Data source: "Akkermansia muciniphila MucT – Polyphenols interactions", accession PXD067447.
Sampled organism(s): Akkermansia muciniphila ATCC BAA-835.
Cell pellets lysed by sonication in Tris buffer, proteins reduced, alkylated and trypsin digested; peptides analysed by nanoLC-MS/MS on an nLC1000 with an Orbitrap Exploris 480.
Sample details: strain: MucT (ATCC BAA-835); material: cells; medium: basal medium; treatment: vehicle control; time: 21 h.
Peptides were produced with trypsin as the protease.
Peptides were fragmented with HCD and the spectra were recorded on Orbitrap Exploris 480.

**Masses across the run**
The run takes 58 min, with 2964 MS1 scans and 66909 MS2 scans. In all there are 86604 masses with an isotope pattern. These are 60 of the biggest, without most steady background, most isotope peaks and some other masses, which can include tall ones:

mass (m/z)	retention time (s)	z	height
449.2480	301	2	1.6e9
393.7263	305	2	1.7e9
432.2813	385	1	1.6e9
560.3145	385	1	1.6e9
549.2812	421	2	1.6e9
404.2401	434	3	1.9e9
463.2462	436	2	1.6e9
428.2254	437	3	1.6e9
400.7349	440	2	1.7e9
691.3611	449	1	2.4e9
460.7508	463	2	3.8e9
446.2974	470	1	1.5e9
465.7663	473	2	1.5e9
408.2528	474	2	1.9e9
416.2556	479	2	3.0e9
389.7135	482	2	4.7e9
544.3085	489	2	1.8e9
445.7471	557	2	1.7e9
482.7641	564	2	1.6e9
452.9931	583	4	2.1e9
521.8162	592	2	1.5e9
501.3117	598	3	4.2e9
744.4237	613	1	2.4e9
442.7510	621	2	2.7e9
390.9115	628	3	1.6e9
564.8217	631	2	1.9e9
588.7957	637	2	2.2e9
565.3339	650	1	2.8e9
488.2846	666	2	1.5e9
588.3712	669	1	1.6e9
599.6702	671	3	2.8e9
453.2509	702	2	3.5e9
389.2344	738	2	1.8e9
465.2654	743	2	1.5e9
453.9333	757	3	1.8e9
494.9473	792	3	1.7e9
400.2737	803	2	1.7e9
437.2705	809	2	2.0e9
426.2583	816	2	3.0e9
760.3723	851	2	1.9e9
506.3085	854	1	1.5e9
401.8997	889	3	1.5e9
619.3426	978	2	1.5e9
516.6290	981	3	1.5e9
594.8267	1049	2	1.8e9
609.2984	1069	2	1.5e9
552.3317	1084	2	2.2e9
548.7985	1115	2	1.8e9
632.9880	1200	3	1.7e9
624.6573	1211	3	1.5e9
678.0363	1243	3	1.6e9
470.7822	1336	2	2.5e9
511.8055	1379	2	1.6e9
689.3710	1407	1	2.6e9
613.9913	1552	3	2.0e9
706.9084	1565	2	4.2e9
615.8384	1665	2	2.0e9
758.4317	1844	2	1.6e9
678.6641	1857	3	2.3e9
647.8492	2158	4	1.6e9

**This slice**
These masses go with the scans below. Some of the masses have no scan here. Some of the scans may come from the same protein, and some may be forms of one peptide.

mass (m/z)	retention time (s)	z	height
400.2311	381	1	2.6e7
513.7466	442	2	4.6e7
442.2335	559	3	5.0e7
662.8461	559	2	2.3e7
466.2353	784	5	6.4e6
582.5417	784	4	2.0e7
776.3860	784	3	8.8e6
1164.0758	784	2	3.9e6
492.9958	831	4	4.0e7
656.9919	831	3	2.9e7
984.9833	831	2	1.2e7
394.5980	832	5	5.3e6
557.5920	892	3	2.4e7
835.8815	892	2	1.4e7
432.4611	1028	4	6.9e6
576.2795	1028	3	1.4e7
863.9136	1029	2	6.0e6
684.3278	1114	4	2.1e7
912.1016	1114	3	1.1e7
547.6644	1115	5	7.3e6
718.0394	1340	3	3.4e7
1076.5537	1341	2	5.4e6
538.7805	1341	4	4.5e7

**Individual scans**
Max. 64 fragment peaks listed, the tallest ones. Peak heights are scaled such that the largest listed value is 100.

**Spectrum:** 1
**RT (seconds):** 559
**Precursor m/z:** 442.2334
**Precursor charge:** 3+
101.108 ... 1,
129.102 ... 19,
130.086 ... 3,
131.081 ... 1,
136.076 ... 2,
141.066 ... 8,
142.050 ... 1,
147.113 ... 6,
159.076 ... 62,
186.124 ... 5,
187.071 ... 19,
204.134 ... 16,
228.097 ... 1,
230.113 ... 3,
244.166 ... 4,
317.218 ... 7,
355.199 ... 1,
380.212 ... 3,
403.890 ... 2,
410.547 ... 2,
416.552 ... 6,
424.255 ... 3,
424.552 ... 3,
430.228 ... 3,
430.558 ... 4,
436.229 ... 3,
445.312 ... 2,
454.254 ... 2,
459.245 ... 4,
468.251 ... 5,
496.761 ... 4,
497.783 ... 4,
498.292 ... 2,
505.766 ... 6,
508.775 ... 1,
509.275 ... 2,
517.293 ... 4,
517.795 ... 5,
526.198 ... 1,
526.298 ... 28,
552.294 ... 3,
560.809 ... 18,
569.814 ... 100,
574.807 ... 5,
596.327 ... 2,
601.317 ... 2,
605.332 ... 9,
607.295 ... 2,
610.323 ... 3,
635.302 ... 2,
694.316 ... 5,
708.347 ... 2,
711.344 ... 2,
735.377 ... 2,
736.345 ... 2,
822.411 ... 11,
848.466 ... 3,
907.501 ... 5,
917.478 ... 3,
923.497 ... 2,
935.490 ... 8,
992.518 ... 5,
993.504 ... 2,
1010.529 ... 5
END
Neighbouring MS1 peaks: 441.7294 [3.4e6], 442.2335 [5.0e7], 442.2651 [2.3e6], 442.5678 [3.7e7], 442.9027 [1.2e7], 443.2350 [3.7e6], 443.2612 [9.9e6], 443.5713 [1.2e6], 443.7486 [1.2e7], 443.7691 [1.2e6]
Top candidate: DASGYRTEKLGK
Confidence: 0.99
Next best: n/a
Protein: Non-specific serine/threonine protein kinase (Amuc_1769, B2UMN1)
Peaks accounted for: 147.11 -> y1 | 204.13 -> y2 | 317.22 -> y3 | 445.31 -> y4 | 497.78 -> y8^2 | 526.30 -> y9^2 | 569.81 -> y10^2 | 380.21 -> y10^3 | 605.33 -> y11^2 | 403.89 -> y11^3 | 187.07 -> b2 | 129.10 -> y1-H2O | 130.09 -> y1-NH3 | 186.12 -> y2-H2O | 517.29 -> y9-H2O^2 | 560.81 -> y10-H2O^2 | 596.33 -> y11-H2O^2 | 159.08 -> a2 | 436.23 -> precursor-H2O^3 | 101.11 -> Imm-K | 136.08 -> Imm-Y | 517.80 -> y9-H2O^2 M+1

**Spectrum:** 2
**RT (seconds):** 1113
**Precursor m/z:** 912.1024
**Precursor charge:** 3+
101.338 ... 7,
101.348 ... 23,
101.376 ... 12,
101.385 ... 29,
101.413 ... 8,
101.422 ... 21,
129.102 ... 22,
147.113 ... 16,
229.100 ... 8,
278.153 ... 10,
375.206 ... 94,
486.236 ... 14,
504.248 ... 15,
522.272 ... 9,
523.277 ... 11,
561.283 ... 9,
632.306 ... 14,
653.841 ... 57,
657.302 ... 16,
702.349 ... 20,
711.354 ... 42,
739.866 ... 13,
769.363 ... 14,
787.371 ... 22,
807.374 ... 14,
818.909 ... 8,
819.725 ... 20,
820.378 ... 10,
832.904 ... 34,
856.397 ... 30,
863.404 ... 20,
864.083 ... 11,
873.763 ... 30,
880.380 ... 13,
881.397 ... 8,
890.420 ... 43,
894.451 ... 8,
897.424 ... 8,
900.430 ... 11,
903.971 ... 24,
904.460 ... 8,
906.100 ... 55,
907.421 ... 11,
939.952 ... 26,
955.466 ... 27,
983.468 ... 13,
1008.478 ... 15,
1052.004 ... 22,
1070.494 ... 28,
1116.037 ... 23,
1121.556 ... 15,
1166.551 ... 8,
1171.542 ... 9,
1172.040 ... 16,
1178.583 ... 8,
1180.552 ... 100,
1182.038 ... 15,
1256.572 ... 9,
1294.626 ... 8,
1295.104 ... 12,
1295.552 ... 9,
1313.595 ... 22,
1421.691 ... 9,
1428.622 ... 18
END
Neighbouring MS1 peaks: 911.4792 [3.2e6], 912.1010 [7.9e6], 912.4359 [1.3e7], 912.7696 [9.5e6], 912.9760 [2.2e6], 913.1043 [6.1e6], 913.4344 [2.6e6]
Top candidate: DASGYRTEKLGKDGWDVSHQEPMK
Confidence: 0.99
Next best: n/a
Protein: Non-specific serine/threonine protein kinase (Amuc_1769, B2UMN1)
Peaks accounted for: 147.11 -> y1 | 278.15 -> y2 | 375.21 -> y3 | 504.25 -> y4 | 632.31 -> y5 | 769.36 -> y6 | 856.40 -> y7 | 955.47 -> y8 | 1070.49 -> y9 | 1256.57 -> y10 | 1313.60 -> y11 | 657.30 -> y11^2 | 1428.62 -> y12 | 807.37 -> y14^2 | 873.76 -> y23^3 | 880.38 -> b8 | 1008.48 -> b9 | 1121.56 -> b10 | 561.28 -> b10^2 | 1178.58 -> b11 | 653.84 -> b12^2 | 1421.69 -> b13 | 711.35 -> b13^2 | 739.87 -> b14^2 | 832.90 -> b15^2 | 890.42 -> b16^2 | 939.95 -> b17^2 | 983.47 -> b18^2 | 1052.00 -> b19^2 | 1116.04 -> b20^2 | 1180.55 -> b21^2 | 129.10 -> y1-H2O | 486.24 -> y4-H2O | 702.35 -> b13-H2O^2 | 1171.54 -> b21-H2O^2 | 1172.04 -> b21-NH3^2 | 906.10 -> precursor-H2O^3 | 229.10 -> PM internal

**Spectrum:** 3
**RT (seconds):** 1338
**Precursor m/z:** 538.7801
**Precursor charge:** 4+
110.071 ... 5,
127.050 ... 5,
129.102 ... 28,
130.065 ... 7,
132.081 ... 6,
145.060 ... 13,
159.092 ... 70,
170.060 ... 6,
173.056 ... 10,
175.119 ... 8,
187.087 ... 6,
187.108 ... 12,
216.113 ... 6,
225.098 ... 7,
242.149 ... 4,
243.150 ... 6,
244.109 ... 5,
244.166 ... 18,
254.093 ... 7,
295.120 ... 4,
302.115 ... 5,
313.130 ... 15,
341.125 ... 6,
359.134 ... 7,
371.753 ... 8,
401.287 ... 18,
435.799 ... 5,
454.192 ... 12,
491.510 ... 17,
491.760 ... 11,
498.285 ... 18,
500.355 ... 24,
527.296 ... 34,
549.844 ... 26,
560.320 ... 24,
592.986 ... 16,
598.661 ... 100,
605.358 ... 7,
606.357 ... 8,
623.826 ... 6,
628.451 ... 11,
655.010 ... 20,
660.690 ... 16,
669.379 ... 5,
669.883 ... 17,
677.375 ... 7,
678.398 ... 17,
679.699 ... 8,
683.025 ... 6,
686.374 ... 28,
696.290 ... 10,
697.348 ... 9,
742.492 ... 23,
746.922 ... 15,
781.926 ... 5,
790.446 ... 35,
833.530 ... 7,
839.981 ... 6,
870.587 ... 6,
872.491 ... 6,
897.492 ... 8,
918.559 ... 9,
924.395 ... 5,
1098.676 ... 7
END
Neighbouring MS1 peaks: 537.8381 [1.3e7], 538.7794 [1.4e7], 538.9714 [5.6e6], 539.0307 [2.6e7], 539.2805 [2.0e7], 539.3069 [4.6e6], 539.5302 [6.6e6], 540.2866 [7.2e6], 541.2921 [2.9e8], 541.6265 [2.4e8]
Top candidate: DGWDVSHQEPMKNKVLLR
Confidence: 0.99
Next best: n/a
Protein: Non-specific serine/threonine protein kinase (Amuc_1769, B2UMN1)
Peaks accounted for: 175.12 -> y1 | 401.29 -> y3 | 500.36 -> y4 | 628.45 -> y5 | 742.49 -> y6 | 371.75 -> y6^2 | 870.59 -> y7 | 435.80 -> y7^2 | 1098.68 -> y9 | 549.84 -> y9^2 | 678.40 -> y11^2 | 746.92 -> y12^2 | 498.29 -> y12^3 | 790.45 -> y13^2 | 527.30 -> y13^3 | 839.98 -> y14^2 | 560.32 -> y14^3 | 897.49 -> y15^2 | 598.66 -> y15^3 | 660.69 -> y16^3 | 679.70 -> y17^3 | 173.06 -> b2 | 359.13 -> b3 | 605.36 -> y10-H2O^2 | 669.38 -> y11-H2O^2 | 669.88 -> y11-NH3^2 | 781.93 -> y13-NH3^2 | 341.13 -> b3-H2O | 454.19 -> b8-H2O^2 | 145.06 -> a2 | 187.11 -> VS internal | 216.11 -> GW-CO internal | 225.10 -> SH internal | 244.11 -> GW internal | 302.12 -> WD internal | 110.07 -> Imm-H | 159.09 -> Imm-W

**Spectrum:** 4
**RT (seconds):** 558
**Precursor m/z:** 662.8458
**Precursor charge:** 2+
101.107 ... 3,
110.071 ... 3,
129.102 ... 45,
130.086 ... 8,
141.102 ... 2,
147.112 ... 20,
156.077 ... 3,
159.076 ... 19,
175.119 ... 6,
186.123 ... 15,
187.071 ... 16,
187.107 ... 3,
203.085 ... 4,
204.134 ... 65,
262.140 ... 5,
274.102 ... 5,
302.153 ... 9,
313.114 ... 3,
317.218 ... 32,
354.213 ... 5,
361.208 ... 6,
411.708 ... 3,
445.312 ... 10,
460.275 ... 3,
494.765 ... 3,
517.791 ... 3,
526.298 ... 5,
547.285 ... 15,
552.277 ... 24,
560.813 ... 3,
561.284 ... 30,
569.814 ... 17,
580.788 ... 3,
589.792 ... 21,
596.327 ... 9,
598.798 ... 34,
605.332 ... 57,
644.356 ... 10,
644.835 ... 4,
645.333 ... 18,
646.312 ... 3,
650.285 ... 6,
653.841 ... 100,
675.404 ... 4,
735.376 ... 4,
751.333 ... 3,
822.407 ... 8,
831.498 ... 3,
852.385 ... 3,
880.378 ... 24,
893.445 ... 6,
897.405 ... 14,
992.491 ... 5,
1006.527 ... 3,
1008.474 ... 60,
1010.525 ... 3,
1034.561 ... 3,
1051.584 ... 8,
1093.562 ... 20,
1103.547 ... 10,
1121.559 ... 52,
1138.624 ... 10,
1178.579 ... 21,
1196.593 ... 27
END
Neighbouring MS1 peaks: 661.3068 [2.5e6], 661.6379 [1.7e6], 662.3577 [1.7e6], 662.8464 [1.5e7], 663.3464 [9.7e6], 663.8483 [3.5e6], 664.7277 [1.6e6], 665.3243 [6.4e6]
Same neutral mass as scan 1, in a different charge state and at about the same time. Recurring here: that scan's b2, y1, y2, y3, y4, y9^2, y10^2 and y11^2.
Top candidate: DASGYRTEKLGK
Confidence: 0.99
Next best: n/a
Protein: Non-specific serine/threonine protein kinase (Amuc_1769, B2UMN1)
Peaks accounted for: 147.11 -> y1 | 204.13 -> y2 | 317.22 -> y3 | 445.31 -> y4 | 675.40 -> y6 | 831.50 -> y7 | 1051.58 -> y9 | 526.30 -> y9^2 | 1138.62 -> y10 | 569.81 -> y10^2 | 605.33 -> y11^2 | 187.07 -> b2 | 274.10 -> b3 | 650.29 -> b6 | 751.33 -> b7 | 880.38 -> b8 | 1008.47 -> b9 | 1121.56 -> b10 | 561.28 -> b10^2 | 1178.58 -> b11 | 589.79 -> b11^2 | 129.10 -> y1-H2O | 130.09 -> y1-NH3 | 186.12 -> y2-H2O | 187.11 -> y2-NH3 | 1034.56 -> y9-NH3 | 560.81 -> y10-H2O^2 | 596.33 -> y11-H2O^2 | 313.11 -> b4-H2O | 1103.55 -> b10-H2O | 552.28 -> b10-H2O^2 | 580.79 -> b11-H2O^2 | 159.08 -> a2 | 852.39 -> a8 | 1093.56 -> a10 | 653.84 -> precursor-H2O^2 | 101.11 -> Imm-K

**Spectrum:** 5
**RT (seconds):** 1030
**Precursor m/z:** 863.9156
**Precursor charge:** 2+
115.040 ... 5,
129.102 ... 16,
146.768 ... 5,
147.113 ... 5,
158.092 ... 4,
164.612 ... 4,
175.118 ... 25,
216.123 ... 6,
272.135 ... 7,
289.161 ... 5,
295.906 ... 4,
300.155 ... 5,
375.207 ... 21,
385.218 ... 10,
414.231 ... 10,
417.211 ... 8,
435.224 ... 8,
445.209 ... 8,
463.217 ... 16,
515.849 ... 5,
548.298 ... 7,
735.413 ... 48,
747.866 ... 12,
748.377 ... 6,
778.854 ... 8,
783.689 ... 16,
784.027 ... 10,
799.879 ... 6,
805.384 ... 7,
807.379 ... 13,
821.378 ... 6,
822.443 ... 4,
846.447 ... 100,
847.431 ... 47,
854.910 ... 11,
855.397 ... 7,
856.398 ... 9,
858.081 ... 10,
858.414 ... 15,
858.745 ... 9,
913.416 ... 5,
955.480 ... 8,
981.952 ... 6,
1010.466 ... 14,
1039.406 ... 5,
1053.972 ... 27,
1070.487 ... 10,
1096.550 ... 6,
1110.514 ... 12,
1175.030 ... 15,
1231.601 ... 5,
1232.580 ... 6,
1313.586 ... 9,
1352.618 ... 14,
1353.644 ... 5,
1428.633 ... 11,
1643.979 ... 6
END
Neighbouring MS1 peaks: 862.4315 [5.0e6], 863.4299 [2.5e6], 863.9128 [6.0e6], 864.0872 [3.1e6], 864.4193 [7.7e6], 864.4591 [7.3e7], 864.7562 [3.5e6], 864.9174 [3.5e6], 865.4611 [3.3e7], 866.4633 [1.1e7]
Compared with scan 2, this peptide measures about 1007.47 Da lighter. The peaks in common include scan 2's y1, y3, y7, y8, y9, y11, y12 and y14^2. Shifted by that mass: scan 2's b13 to 414.23 (b4 here).
Top candidate: LGKDGWDVSHQEPMK
Confidence: 0.99
Next best: n/a
Protein: Non-specific serine/threonine protein kinase (Amuc_1769, B2UMN1)
Peaks accounted for: 147.11 -> y1 | 375.21 -> y3 | 856.40 -> y7 | 955.48 -> y8 | 1070.49 -> y9 | 1313.59 -> y11 | 1428.63 -> y12 | 778.85 -> y13^2 | 807.38 -> y14^2 | 414.23 -> b4 | 1352.62 -> b12 | 129.10 -> y1-H2O | 854.91 -> precursor-H2O^2 | 855.40 -> precursor-NH3^2

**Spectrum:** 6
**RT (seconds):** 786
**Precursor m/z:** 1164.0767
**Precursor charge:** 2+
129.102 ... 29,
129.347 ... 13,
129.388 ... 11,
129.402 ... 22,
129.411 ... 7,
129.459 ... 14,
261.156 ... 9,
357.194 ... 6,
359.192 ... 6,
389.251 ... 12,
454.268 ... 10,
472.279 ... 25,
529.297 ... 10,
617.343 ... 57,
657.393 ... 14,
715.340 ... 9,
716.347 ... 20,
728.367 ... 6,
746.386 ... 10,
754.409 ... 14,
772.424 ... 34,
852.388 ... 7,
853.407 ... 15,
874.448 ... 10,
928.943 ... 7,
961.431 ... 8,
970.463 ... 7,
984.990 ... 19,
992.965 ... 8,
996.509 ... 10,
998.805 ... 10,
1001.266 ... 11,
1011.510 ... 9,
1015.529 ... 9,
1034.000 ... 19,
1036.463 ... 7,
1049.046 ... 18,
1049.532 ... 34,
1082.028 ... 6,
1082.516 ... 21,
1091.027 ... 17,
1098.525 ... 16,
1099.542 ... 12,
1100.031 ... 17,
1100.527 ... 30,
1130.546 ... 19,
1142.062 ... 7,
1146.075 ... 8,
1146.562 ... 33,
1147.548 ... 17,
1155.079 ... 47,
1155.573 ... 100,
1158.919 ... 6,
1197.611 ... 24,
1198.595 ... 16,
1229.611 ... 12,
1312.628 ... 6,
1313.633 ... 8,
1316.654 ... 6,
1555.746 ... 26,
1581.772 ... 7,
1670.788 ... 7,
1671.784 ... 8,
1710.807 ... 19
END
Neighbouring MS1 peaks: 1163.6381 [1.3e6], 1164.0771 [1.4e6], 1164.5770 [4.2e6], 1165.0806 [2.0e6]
Top candidate: TEKLGKDGWDVSHQEPMKNK
Confidence: 0.99
Next best: n/a
Protein: Non-specific serine/threonine protein kinase (Amuc_1769, B2UMN1)
Peaks accounted for: 261.16 -> y2 | 389.25 -> y3 | 617.34 -> y5 | 746.39 -> y6 | 874.45 -> y7 | 1011.51 -> y8 | 1098.53 -> y9 | 1197.61 -> y10 | 1312.63 -> y11 | 1555.75 -> y13 | 1670.79 -> y14 | 984.99 -> y17^2 | 1049.05 -> y18^2 | 359.19 -> b3 | 472.28 -> b4 | 529.30 -> b5 | 657.39 -> b6 | 772.42 -> b7 | 1015.53 -> b9 | 1130.55 -> b10 | 1229.61 -> b11 | 1316.65 -> b12 | 1581.77 -> b14 | 1710.81 -> b15 | 1034.00 -> b18^2 | 1091.03 -> b19^2 | 129.10 -> y1-H2O | 728.37 -> y6-H2O | 454.27 -> b4-H2O | 754.41 -> b7-H2O | 961.43 -> b17-NH3^2 | 1082.03 -> b19-H2O^2 | 1082.52 -> b19-NH3^2 | 1155.08 -> precursor-H2O^2 | 1155.57 -> precursor-NH3^2 | 357.19 -> PMK internal | 1313.63 -> y11 M+1 | 1671.78 -> y14 M+1

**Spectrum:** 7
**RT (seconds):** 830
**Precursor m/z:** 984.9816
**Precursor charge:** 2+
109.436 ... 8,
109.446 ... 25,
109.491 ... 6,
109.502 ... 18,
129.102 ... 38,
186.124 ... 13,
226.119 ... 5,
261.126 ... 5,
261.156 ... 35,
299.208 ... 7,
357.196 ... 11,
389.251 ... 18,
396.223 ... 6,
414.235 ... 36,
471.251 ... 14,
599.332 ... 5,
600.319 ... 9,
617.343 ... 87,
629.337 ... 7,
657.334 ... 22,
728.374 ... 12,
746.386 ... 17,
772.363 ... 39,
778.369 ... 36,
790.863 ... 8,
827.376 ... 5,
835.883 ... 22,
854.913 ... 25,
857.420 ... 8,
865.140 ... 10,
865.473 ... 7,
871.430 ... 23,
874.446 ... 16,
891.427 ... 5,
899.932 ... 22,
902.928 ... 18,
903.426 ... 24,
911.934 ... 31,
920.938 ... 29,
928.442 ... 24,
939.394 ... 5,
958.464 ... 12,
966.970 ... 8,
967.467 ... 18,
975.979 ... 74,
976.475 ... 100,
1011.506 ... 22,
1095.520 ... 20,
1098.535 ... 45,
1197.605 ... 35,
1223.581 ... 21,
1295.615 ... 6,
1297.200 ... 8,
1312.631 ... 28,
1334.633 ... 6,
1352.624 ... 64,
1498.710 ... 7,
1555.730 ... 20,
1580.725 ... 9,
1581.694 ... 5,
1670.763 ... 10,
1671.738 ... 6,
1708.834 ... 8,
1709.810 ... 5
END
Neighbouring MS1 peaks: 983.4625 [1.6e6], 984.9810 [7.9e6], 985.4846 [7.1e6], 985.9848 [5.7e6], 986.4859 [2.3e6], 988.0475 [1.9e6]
Compared with scan 5, the neutral mass is about 242.13 Da heavier. Recurring here: that scan's b4 and b12. Shifted by that mass: that scan's y1 to 389.25 (y3 here), y3 to 617.34 (y5 here), y7 to 1098.54 (y9 here), y8 to 1197.61 (y10 here), y9 to 1312.63 (y11 here).
Top candidate: LGKDGWDVSHQEPMKNK
Confidence: 0.99
Next best: n/a
Protein: Non-specific serine/threonine protein kinase (Amuc_1769, B2UMN1)
Peaks accounted for: 261.16 -> y2 | 389.25 -> y3 | 617.34 -> y5 | 746.39 -> y6 | 874.45 -> y7 | 1011.51 -> y8 | 1098.54 -> y9 | 1197.61 -> y10 | 1312.63 -> y11 | 1498.71 -> y12 | 1555.73 -> y13 | 778.37 -> y13^2 | 1670.76 -> y14 | 835.88 -> y14^2 | 899.93 -> y15^2 | 928.44 -> y16^2 | 299.21 -> b3 | 414.24 -> b4 | 657.33 -> b6 | 772.36 -> b7 | 871.43 -> b8 | 958.46 -> b9 | 1095.52 -> b10 | 1223.58 -> b11 | 1352.62 -> b12 | 1580.73 -> b14 | 790.86 -> b14^2 | 854.91 -> b15^2 | 911.93 -> b16^2 | 129.10 -> y1-H2O | 600.32 -> y5-NH3 | 728.37 -> y6-H2O | 857.42 -> y7-NH3 | 1295.62 -> y11-NH3 | 827.38 -> y14-NH3^2 | 396.22 -> b4-H2O | 902.93 -> b16-H2O^2 | 903.43 -> b16-NH3^2 | 629.34 -> a6 | 975.98 -> precursor-H2O^2 | 976.48 -> precursor-NH3^2 | 186.12 -> GK internal | 357.20 -> PMK internal

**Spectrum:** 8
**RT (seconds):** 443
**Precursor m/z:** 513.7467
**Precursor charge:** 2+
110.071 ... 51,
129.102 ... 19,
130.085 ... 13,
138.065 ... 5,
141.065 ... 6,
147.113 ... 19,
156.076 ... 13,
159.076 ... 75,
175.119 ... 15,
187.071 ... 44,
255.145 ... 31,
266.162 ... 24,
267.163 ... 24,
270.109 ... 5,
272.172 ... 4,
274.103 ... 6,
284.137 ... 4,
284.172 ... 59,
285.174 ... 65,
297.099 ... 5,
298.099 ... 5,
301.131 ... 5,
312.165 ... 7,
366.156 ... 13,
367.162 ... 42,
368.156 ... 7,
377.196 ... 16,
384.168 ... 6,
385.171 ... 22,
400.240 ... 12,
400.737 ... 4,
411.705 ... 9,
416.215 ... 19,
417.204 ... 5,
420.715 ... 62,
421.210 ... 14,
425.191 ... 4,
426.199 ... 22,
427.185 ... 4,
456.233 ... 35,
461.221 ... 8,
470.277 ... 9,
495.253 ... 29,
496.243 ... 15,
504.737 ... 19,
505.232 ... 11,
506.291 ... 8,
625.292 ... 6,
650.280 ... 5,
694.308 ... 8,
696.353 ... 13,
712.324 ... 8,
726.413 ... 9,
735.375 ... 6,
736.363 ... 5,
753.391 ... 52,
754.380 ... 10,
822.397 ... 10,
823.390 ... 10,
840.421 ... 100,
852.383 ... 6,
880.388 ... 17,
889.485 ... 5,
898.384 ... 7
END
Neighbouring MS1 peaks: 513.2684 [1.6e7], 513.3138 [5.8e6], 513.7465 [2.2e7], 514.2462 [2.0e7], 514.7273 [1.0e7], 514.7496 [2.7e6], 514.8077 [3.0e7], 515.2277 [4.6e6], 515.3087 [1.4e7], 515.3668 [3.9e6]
Against scan 4, the neutral mass is about 298.20 Da lighter. Shared peaks include that scan's b2, b3, b8 and y1. Moved by the same mass, divided by the ion's charge: that scan's y9 to 753.39 (y6 here), y10 to 840.42 (y7 here), y10^2 to 420.72 (y7^2 here), y11^2 to 456.23 (y8^2 here).
Top candidate: DASGYRTEK
Confidence: 0.99
Next best: n/a
Protein: Non-specific serine/threonine protein kinase (Amuc_1769, B2UMN1)
Peaks accounted for: 147.11 -> y1 | 753.39 -> y6 | 840.42 -> y7 | 420.72 -> y7^2 | 456.23 -> y8^2 | 187.07 -> b2 | 274.10 -> b3 | 880.39 -> b8 | 129.10 -> y1-H2O | 130.09 -> y1-NH3 | 735.38 -> y6-H2O | 736.36 -> y6-NH3 | 823.39 -> y7-NH3 | 411.71 -> y7-H2O^2 | 159.08 -> a2 | 852.38 -> a8 | 504.74 -> precursor-H2O^2 | 505.23 -> precursor-NH3^2 | 377.20 -> GYR internal

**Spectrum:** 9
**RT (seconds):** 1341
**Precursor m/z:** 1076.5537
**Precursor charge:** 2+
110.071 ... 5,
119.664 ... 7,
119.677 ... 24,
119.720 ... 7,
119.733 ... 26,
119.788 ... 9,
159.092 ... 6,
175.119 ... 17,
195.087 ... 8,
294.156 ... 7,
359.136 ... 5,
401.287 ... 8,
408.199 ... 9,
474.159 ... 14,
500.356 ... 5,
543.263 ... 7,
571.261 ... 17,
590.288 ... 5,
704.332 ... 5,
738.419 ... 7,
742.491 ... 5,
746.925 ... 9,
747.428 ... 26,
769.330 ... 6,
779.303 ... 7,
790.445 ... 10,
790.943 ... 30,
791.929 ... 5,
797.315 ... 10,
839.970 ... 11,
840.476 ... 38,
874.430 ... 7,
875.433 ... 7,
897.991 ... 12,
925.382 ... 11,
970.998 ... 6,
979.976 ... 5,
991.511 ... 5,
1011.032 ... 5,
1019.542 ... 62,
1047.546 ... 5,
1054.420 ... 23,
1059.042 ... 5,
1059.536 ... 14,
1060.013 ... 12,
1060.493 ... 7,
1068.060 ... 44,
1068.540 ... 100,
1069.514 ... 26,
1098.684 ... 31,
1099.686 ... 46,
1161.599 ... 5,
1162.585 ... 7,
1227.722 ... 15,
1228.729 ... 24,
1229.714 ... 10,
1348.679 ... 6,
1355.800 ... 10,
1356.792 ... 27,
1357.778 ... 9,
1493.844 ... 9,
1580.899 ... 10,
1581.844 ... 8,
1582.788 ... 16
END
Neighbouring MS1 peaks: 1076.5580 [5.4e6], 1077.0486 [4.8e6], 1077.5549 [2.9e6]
The same neutral mass as scan 3, at another charge and at about the same time. The peaks in common include scan 3's y1, y3, y4, y6, y9, y12^2, y13^2 and y14^2.
Top candidate: DGWDVSHQEPMKNKVLLR
Confidence: 0.99
Next best: n/a
Protein: Non-specific serine/threonine protein kinase (Amuc_1769, B2UMN1)
Peaks accounted for: 175.12 -> y1 | 401.29 -> y3 | 500.36 -> y4 | 742.49 -> y6 | 1098.68 -> y9 | 1227.72 -> y10 | 1355.80 -> y11 | 746.93 -> y12^2 | 790.45 -> y13^2 | 839.97 -> y14^2 | 359.14 -> b3 | 474.16 -> b4 | 797.32 -> b7 | 925.38 -> b8 | 1054.42 -> b9 | 738.42 -> y12-NH3^2 | 779.30 -> b7-H2O | 769.33 -> a7 | 110.07 -> Imm-H | 159.09 -> Imm-W
Probable second peptide in the scan: GHVNYPHWSTVGLNGGGGGTGK/2 at m/z 1076.52, with 195.09 -> b2 | 294.16 -> b3 | 408.20 -> b4 | 571.26 -> b5 | 590.29 -> y8 | 704.33 -> y9

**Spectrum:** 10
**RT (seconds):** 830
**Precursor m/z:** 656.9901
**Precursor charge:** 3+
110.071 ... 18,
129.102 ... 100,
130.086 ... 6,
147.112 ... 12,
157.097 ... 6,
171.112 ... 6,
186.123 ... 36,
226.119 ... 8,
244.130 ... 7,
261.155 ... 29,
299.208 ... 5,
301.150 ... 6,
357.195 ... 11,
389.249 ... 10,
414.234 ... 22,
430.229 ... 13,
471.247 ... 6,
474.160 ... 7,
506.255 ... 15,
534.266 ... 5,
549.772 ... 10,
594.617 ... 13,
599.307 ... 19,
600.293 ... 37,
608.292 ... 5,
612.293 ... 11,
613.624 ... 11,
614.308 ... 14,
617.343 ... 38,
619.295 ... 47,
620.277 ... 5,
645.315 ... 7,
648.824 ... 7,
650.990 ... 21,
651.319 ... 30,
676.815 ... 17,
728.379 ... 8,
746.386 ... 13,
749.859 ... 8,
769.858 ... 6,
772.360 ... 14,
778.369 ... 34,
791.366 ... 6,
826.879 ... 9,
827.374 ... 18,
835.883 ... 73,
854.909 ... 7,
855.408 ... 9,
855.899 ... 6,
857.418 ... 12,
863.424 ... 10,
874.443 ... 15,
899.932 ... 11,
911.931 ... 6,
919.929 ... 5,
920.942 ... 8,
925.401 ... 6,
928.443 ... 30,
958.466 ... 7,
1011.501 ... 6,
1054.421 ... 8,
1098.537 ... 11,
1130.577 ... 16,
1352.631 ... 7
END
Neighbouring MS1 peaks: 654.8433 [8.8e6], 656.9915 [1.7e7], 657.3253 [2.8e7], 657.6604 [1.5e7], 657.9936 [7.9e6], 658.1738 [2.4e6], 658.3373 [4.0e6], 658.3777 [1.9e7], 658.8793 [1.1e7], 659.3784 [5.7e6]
The same neutral mass as scan 7, at another charge and at about the same time. Shared peaks include scan 7's y6, y7, y8, y9, y13^2, y14^2, y15^2 and y16^2.
Top candidate: LGKDGWDVSHQEPMKNK
Confidence: 0.99
Next best: n/a
Protein: Non-specific serine/threonine protein kinase (Amuc_1769, B2UMN1)
Peaks accounted for: 147.11 -> y1 | 261.16 -> y2 | 389.25 -> y3 | 617.34 -> y5 | 746.39 -> y6 | 874.44 -> y7 | 1011.50 -> y8 | 506.26 -> y8^2 | 1098.54 -> y9 | 549.77 -> y9^2 | 599.31 -> y10^2 | 749.86 -> y12^2 | 778.37 -> y13^2 | 835.88 -> y14^2 | 899.93 -> y15^2 | 600.29 -> y15^3 | 928.44 -> y16^2 | 619.30 -> y16^3 | 171.11 -> b2 | 299.21 -> b3 | 414.23 -> b4 | 772.36 -> b7 | 958.47 -> b9 | 612.29 -> b11^2 | 1352.63 -> b12 | 676.82 -> b12^2 | 854.91 -> b15^2 | 911.93 -> b16^2 | 129.10 -> y1-H2O | 130.09 -> y1-NH3 | 244.13 -> y2-NH3 | 728.38 -> y6-H2O | 857.42 -> y7-NH3 | 769.86 -> y13-NH3^2 | 826.88 -> y14-H2O^2 | 827.37 -> y14-NH3^2 | 919.93 -> y16-NH3^2 | 650.99 -> precursor-H2O^3 | 651.32 -> precursor-NH3^3 | 186.12 -> GK internal | 301.15 -> GKD internal | 357.20 -> PMK internal | 474.16 -> DGWD internal | 110.07 -> Imm-H | 855.41 -> b15^2 M+1

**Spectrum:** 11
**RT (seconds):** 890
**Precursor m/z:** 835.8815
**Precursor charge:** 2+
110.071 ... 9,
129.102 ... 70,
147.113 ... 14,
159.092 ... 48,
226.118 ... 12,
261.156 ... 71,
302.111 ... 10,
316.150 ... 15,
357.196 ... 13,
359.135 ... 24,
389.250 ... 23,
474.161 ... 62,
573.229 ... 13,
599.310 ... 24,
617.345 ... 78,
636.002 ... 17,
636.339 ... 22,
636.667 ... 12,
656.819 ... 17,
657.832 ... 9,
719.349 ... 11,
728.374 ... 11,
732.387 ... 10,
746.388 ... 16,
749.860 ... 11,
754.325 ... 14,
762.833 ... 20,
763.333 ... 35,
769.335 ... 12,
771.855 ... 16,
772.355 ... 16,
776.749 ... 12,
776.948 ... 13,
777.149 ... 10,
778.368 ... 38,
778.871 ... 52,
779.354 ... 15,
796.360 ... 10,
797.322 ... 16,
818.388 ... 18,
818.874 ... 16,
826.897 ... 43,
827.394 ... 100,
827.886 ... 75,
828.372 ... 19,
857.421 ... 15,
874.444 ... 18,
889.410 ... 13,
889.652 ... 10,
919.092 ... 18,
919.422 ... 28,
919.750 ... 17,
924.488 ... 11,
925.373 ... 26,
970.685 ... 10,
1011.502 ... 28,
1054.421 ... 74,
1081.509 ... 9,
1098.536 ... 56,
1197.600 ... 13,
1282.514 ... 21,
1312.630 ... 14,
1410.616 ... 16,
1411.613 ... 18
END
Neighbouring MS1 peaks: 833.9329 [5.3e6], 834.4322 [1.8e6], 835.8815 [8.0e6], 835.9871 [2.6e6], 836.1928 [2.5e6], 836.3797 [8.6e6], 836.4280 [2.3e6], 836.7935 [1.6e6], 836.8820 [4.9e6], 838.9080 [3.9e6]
Against scan 10, the neutral mass is about 298.20 Da lighter. Recurring here: that scan's y5, y6, y7, y8, y9, y10^2, y12^2 and y13^2. Shifted by that mass, divided by the ion's charge: scan 10's b7 to 474.16 (b4 here), b12 to 1054.42 (b9 here), b16^2 to 762.83 (b13^2 here).
Top candidate: DGWDVSHQEPMKNK
Confidence: 0.99
Next best: n/a
Protein: Non-specific serine/threonine protein kinase (Amuc_1769, B2UMN1)
Peaks accounted for: 147.11 -> y1 | 261.16 -> y2 | 389.25 -> y3 | 617.35 -> y5 | 746.39 -> y6 | 874.44 -> y7 | 1011.50 -> y8 | 1098.54 -> y9 | 1197.60 -> y10 | 599.31 -> y10^2 | 1312.63 -> y11 | 656.82 -> y11^2 | 749.86 -> y12^2 | 778.37 -> y13^2 | 359.14 -> b3 | 474.16 -> b4 | 573.23 -> b5 | 797.32 -> b7 | 925.37 -> b8 | 1054.42 -> b9 | 1282.51 -> b11 | 1410.62 -> b12 | 762.83 -> b13^2 | 129.10 -> y1-H2O | 728.37 -> y6-H2O | 857.42 -> y7-NH3 | 1081.51 -> y9-NH3 | 302.11 -> WD internal | 357.20 -> PMK internal | 110.07 -> Imm-H | 159.09 -> Imm-W | 763.33 -> b13^2 M+1 | 778.87 -> y13^2 M+1 | 1411.61 -> b12 M+1

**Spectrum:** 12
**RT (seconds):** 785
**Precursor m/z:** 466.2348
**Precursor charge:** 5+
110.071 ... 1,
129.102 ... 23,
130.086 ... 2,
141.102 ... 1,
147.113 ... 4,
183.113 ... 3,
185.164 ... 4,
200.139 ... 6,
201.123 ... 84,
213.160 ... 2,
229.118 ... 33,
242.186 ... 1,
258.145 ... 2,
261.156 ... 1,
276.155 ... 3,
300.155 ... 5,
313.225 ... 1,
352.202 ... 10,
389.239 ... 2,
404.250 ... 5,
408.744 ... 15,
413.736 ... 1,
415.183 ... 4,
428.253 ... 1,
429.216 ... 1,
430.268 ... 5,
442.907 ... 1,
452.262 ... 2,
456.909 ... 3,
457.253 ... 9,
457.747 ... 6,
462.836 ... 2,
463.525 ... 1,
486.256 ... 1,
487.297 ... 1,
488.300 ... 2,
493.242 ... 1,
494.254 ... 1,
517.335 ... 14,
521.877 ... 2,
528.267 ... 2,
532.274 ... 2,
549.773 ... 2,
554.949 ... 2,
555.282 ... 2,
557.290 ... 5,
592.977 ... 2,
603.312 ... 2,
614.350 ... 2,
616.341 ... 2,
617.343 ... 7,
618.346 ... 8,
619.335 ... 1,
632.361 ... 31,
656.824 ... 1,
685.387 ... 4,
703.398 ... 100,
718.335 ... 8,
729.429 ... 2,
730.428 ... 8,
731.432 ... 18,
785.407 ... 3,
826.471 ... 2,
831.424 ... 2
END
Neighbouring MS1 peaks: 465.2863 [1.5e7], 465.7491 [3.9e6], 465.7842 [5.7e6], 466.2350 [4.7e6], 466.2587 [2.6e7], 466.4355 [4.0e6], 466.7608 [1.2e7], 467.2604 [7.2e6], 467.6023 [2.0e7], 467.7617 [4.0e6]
Compared with scan 10, this peptide measures about 358.19 Da heavier. The peaks in common include scan 10's y1, y2, y5 and y9^2.
Top candidate: TEKLGKDGWDVSHQEPMKNK
Confidence: 0.90
Next best: n/a
Protein: Non-specific serine/threonine protein kinase (Amuc_1769, B2UMN1)
Peaks accounted for: 147.11 -> y1 | 261.16 -> y2 | 617.34 -> y5 | 549.77 -> y9^2 | 656.82 -> y11^2 | 258.15 -> b7^3 | 129.10 -> y1-H2O | 130.09 -> y1-NH3 | 429.22 -> y7-NH3^2 | 462.84 -> precursor-NH3^5 | 110.07 -> Imm-H
Probable second peptide in the scan: DLADLKEK/2 at m/z 466.26, with 229.12 -> b2 | 276.16 -> y2 | 300.16 -> b3 | 404.25 -> y3 | 415.18 -> b4 | 517.34 -> y4 | 528.27 -> b5 | 632.36 -> y5 | 703.40 -> y6 | 785.41 -> b7

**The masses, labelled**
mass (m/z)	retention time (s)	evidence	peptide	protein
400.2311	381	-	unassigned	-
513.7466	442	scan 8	DASGYRTEK	Non-specific serine/threonine protein kinase (B2UMN1)
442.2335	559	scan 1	DASGYRTEKLGK	Non-specific serine/threonine protein kinase (B2UMN1)
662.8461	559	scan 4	DASGYRTEKLGK	Non-specific serine/threonine protein kinase (B2UMN1)
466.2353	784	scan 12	TEKLGKDGWDVSHQEPMKNK	Non-specific serine/threonine protein kinase (B2UMN1)
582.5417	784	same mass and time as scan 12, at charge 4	TEKLGKDGWDVSHQEPMKNK	Non-specific serine/threonine protein kinase (B2UMN1)
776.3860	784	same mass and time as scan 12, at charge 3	TEKLGKDGWDVSHQEPMKNK	Non-specific serine/threonine protein kinase (B2UMN1)
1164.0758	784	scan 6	TEKLGKDGWDVSHQEPMKNK	Non-specific serine/threonine protein kinase (B2UMN1)
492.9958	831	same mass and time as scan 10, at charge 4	LGKDGWDVSHQEPMKNK	Non-specific serine/threonine protein kinase (B2UMN1)
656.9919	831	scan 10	LGKDGWDVSHQEPMKNK	Non-specific serine/threonine protein kinase (B2UMN1)
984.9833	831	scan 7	LGKDGWDVSHQEPMKNK	Non-specific serine/threonine protein kinase (B2UMN1)
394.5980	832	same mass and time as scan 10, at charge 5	LGKDGWDVSHQEPMKNK	Non-specific serine/threonine protein kinase (B2UMN1)
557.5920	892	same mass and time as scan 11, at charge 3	DGWDVSHQEPMKNK	Non-specific serine/threonine protein kinase (B2UMN1)
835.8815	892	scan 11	DGWDVSHQEPMKNK	Non-specific serine/threonine protein kinase (B2UMN1)
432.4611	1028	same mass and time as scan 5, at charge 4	LGKDGWDVSHQEPMK	Non-specific serine/threonine protein kinase (B2UMN1)
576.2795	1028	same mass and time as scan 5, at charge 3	LGKDGWDVSHQEPMK	Non-specific serine/threonine protein kinase (B2UMN1)
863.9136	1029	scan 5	LGKDGWDVSHQEPMK	Non-specific serine/threonine protein kinase (B2UMN1)
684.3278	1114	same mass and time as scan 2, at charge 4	DASGYRTEKLGKDGWDVSHQEPMK	Non-specific serine/threonine protein kinase (B2UMN1)
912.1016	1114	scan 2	DASGYRTEKLGKDGWDVSHQEPMK	Non-specific serine/threonine protein kinase (B2UMN1)
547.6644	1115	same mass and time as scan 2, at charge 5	DASGYRTEKLGKDGWDVSHQEPMK	Non-specific serine/threonine protein kinase (B2UMN1)
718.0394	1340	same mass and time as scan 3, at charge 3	DGWDVSHQEPMKNKVLLR	Non-specific serine/threonine protein kinase (B2UMN1)
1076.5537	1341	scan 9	DGWDVSHQEPMKNKVLLR	Non-specific serine/threonine protein kinase (B2UMN1)
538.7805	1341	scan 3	DGWDVSHQEPMKNKVLLR	Non-specific serine/threonine protein kinase (B2UMN1)

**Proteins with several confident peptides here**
- Scans 1, 2, 3, 4, 5, 6, 7, 8, 9, 10, 11 and 12: 8 peptides of Non-specific serine/threonine protein kinase (Amuc_1769, B2UMN1). These scans cover residues 476-505 of its 1171 residues.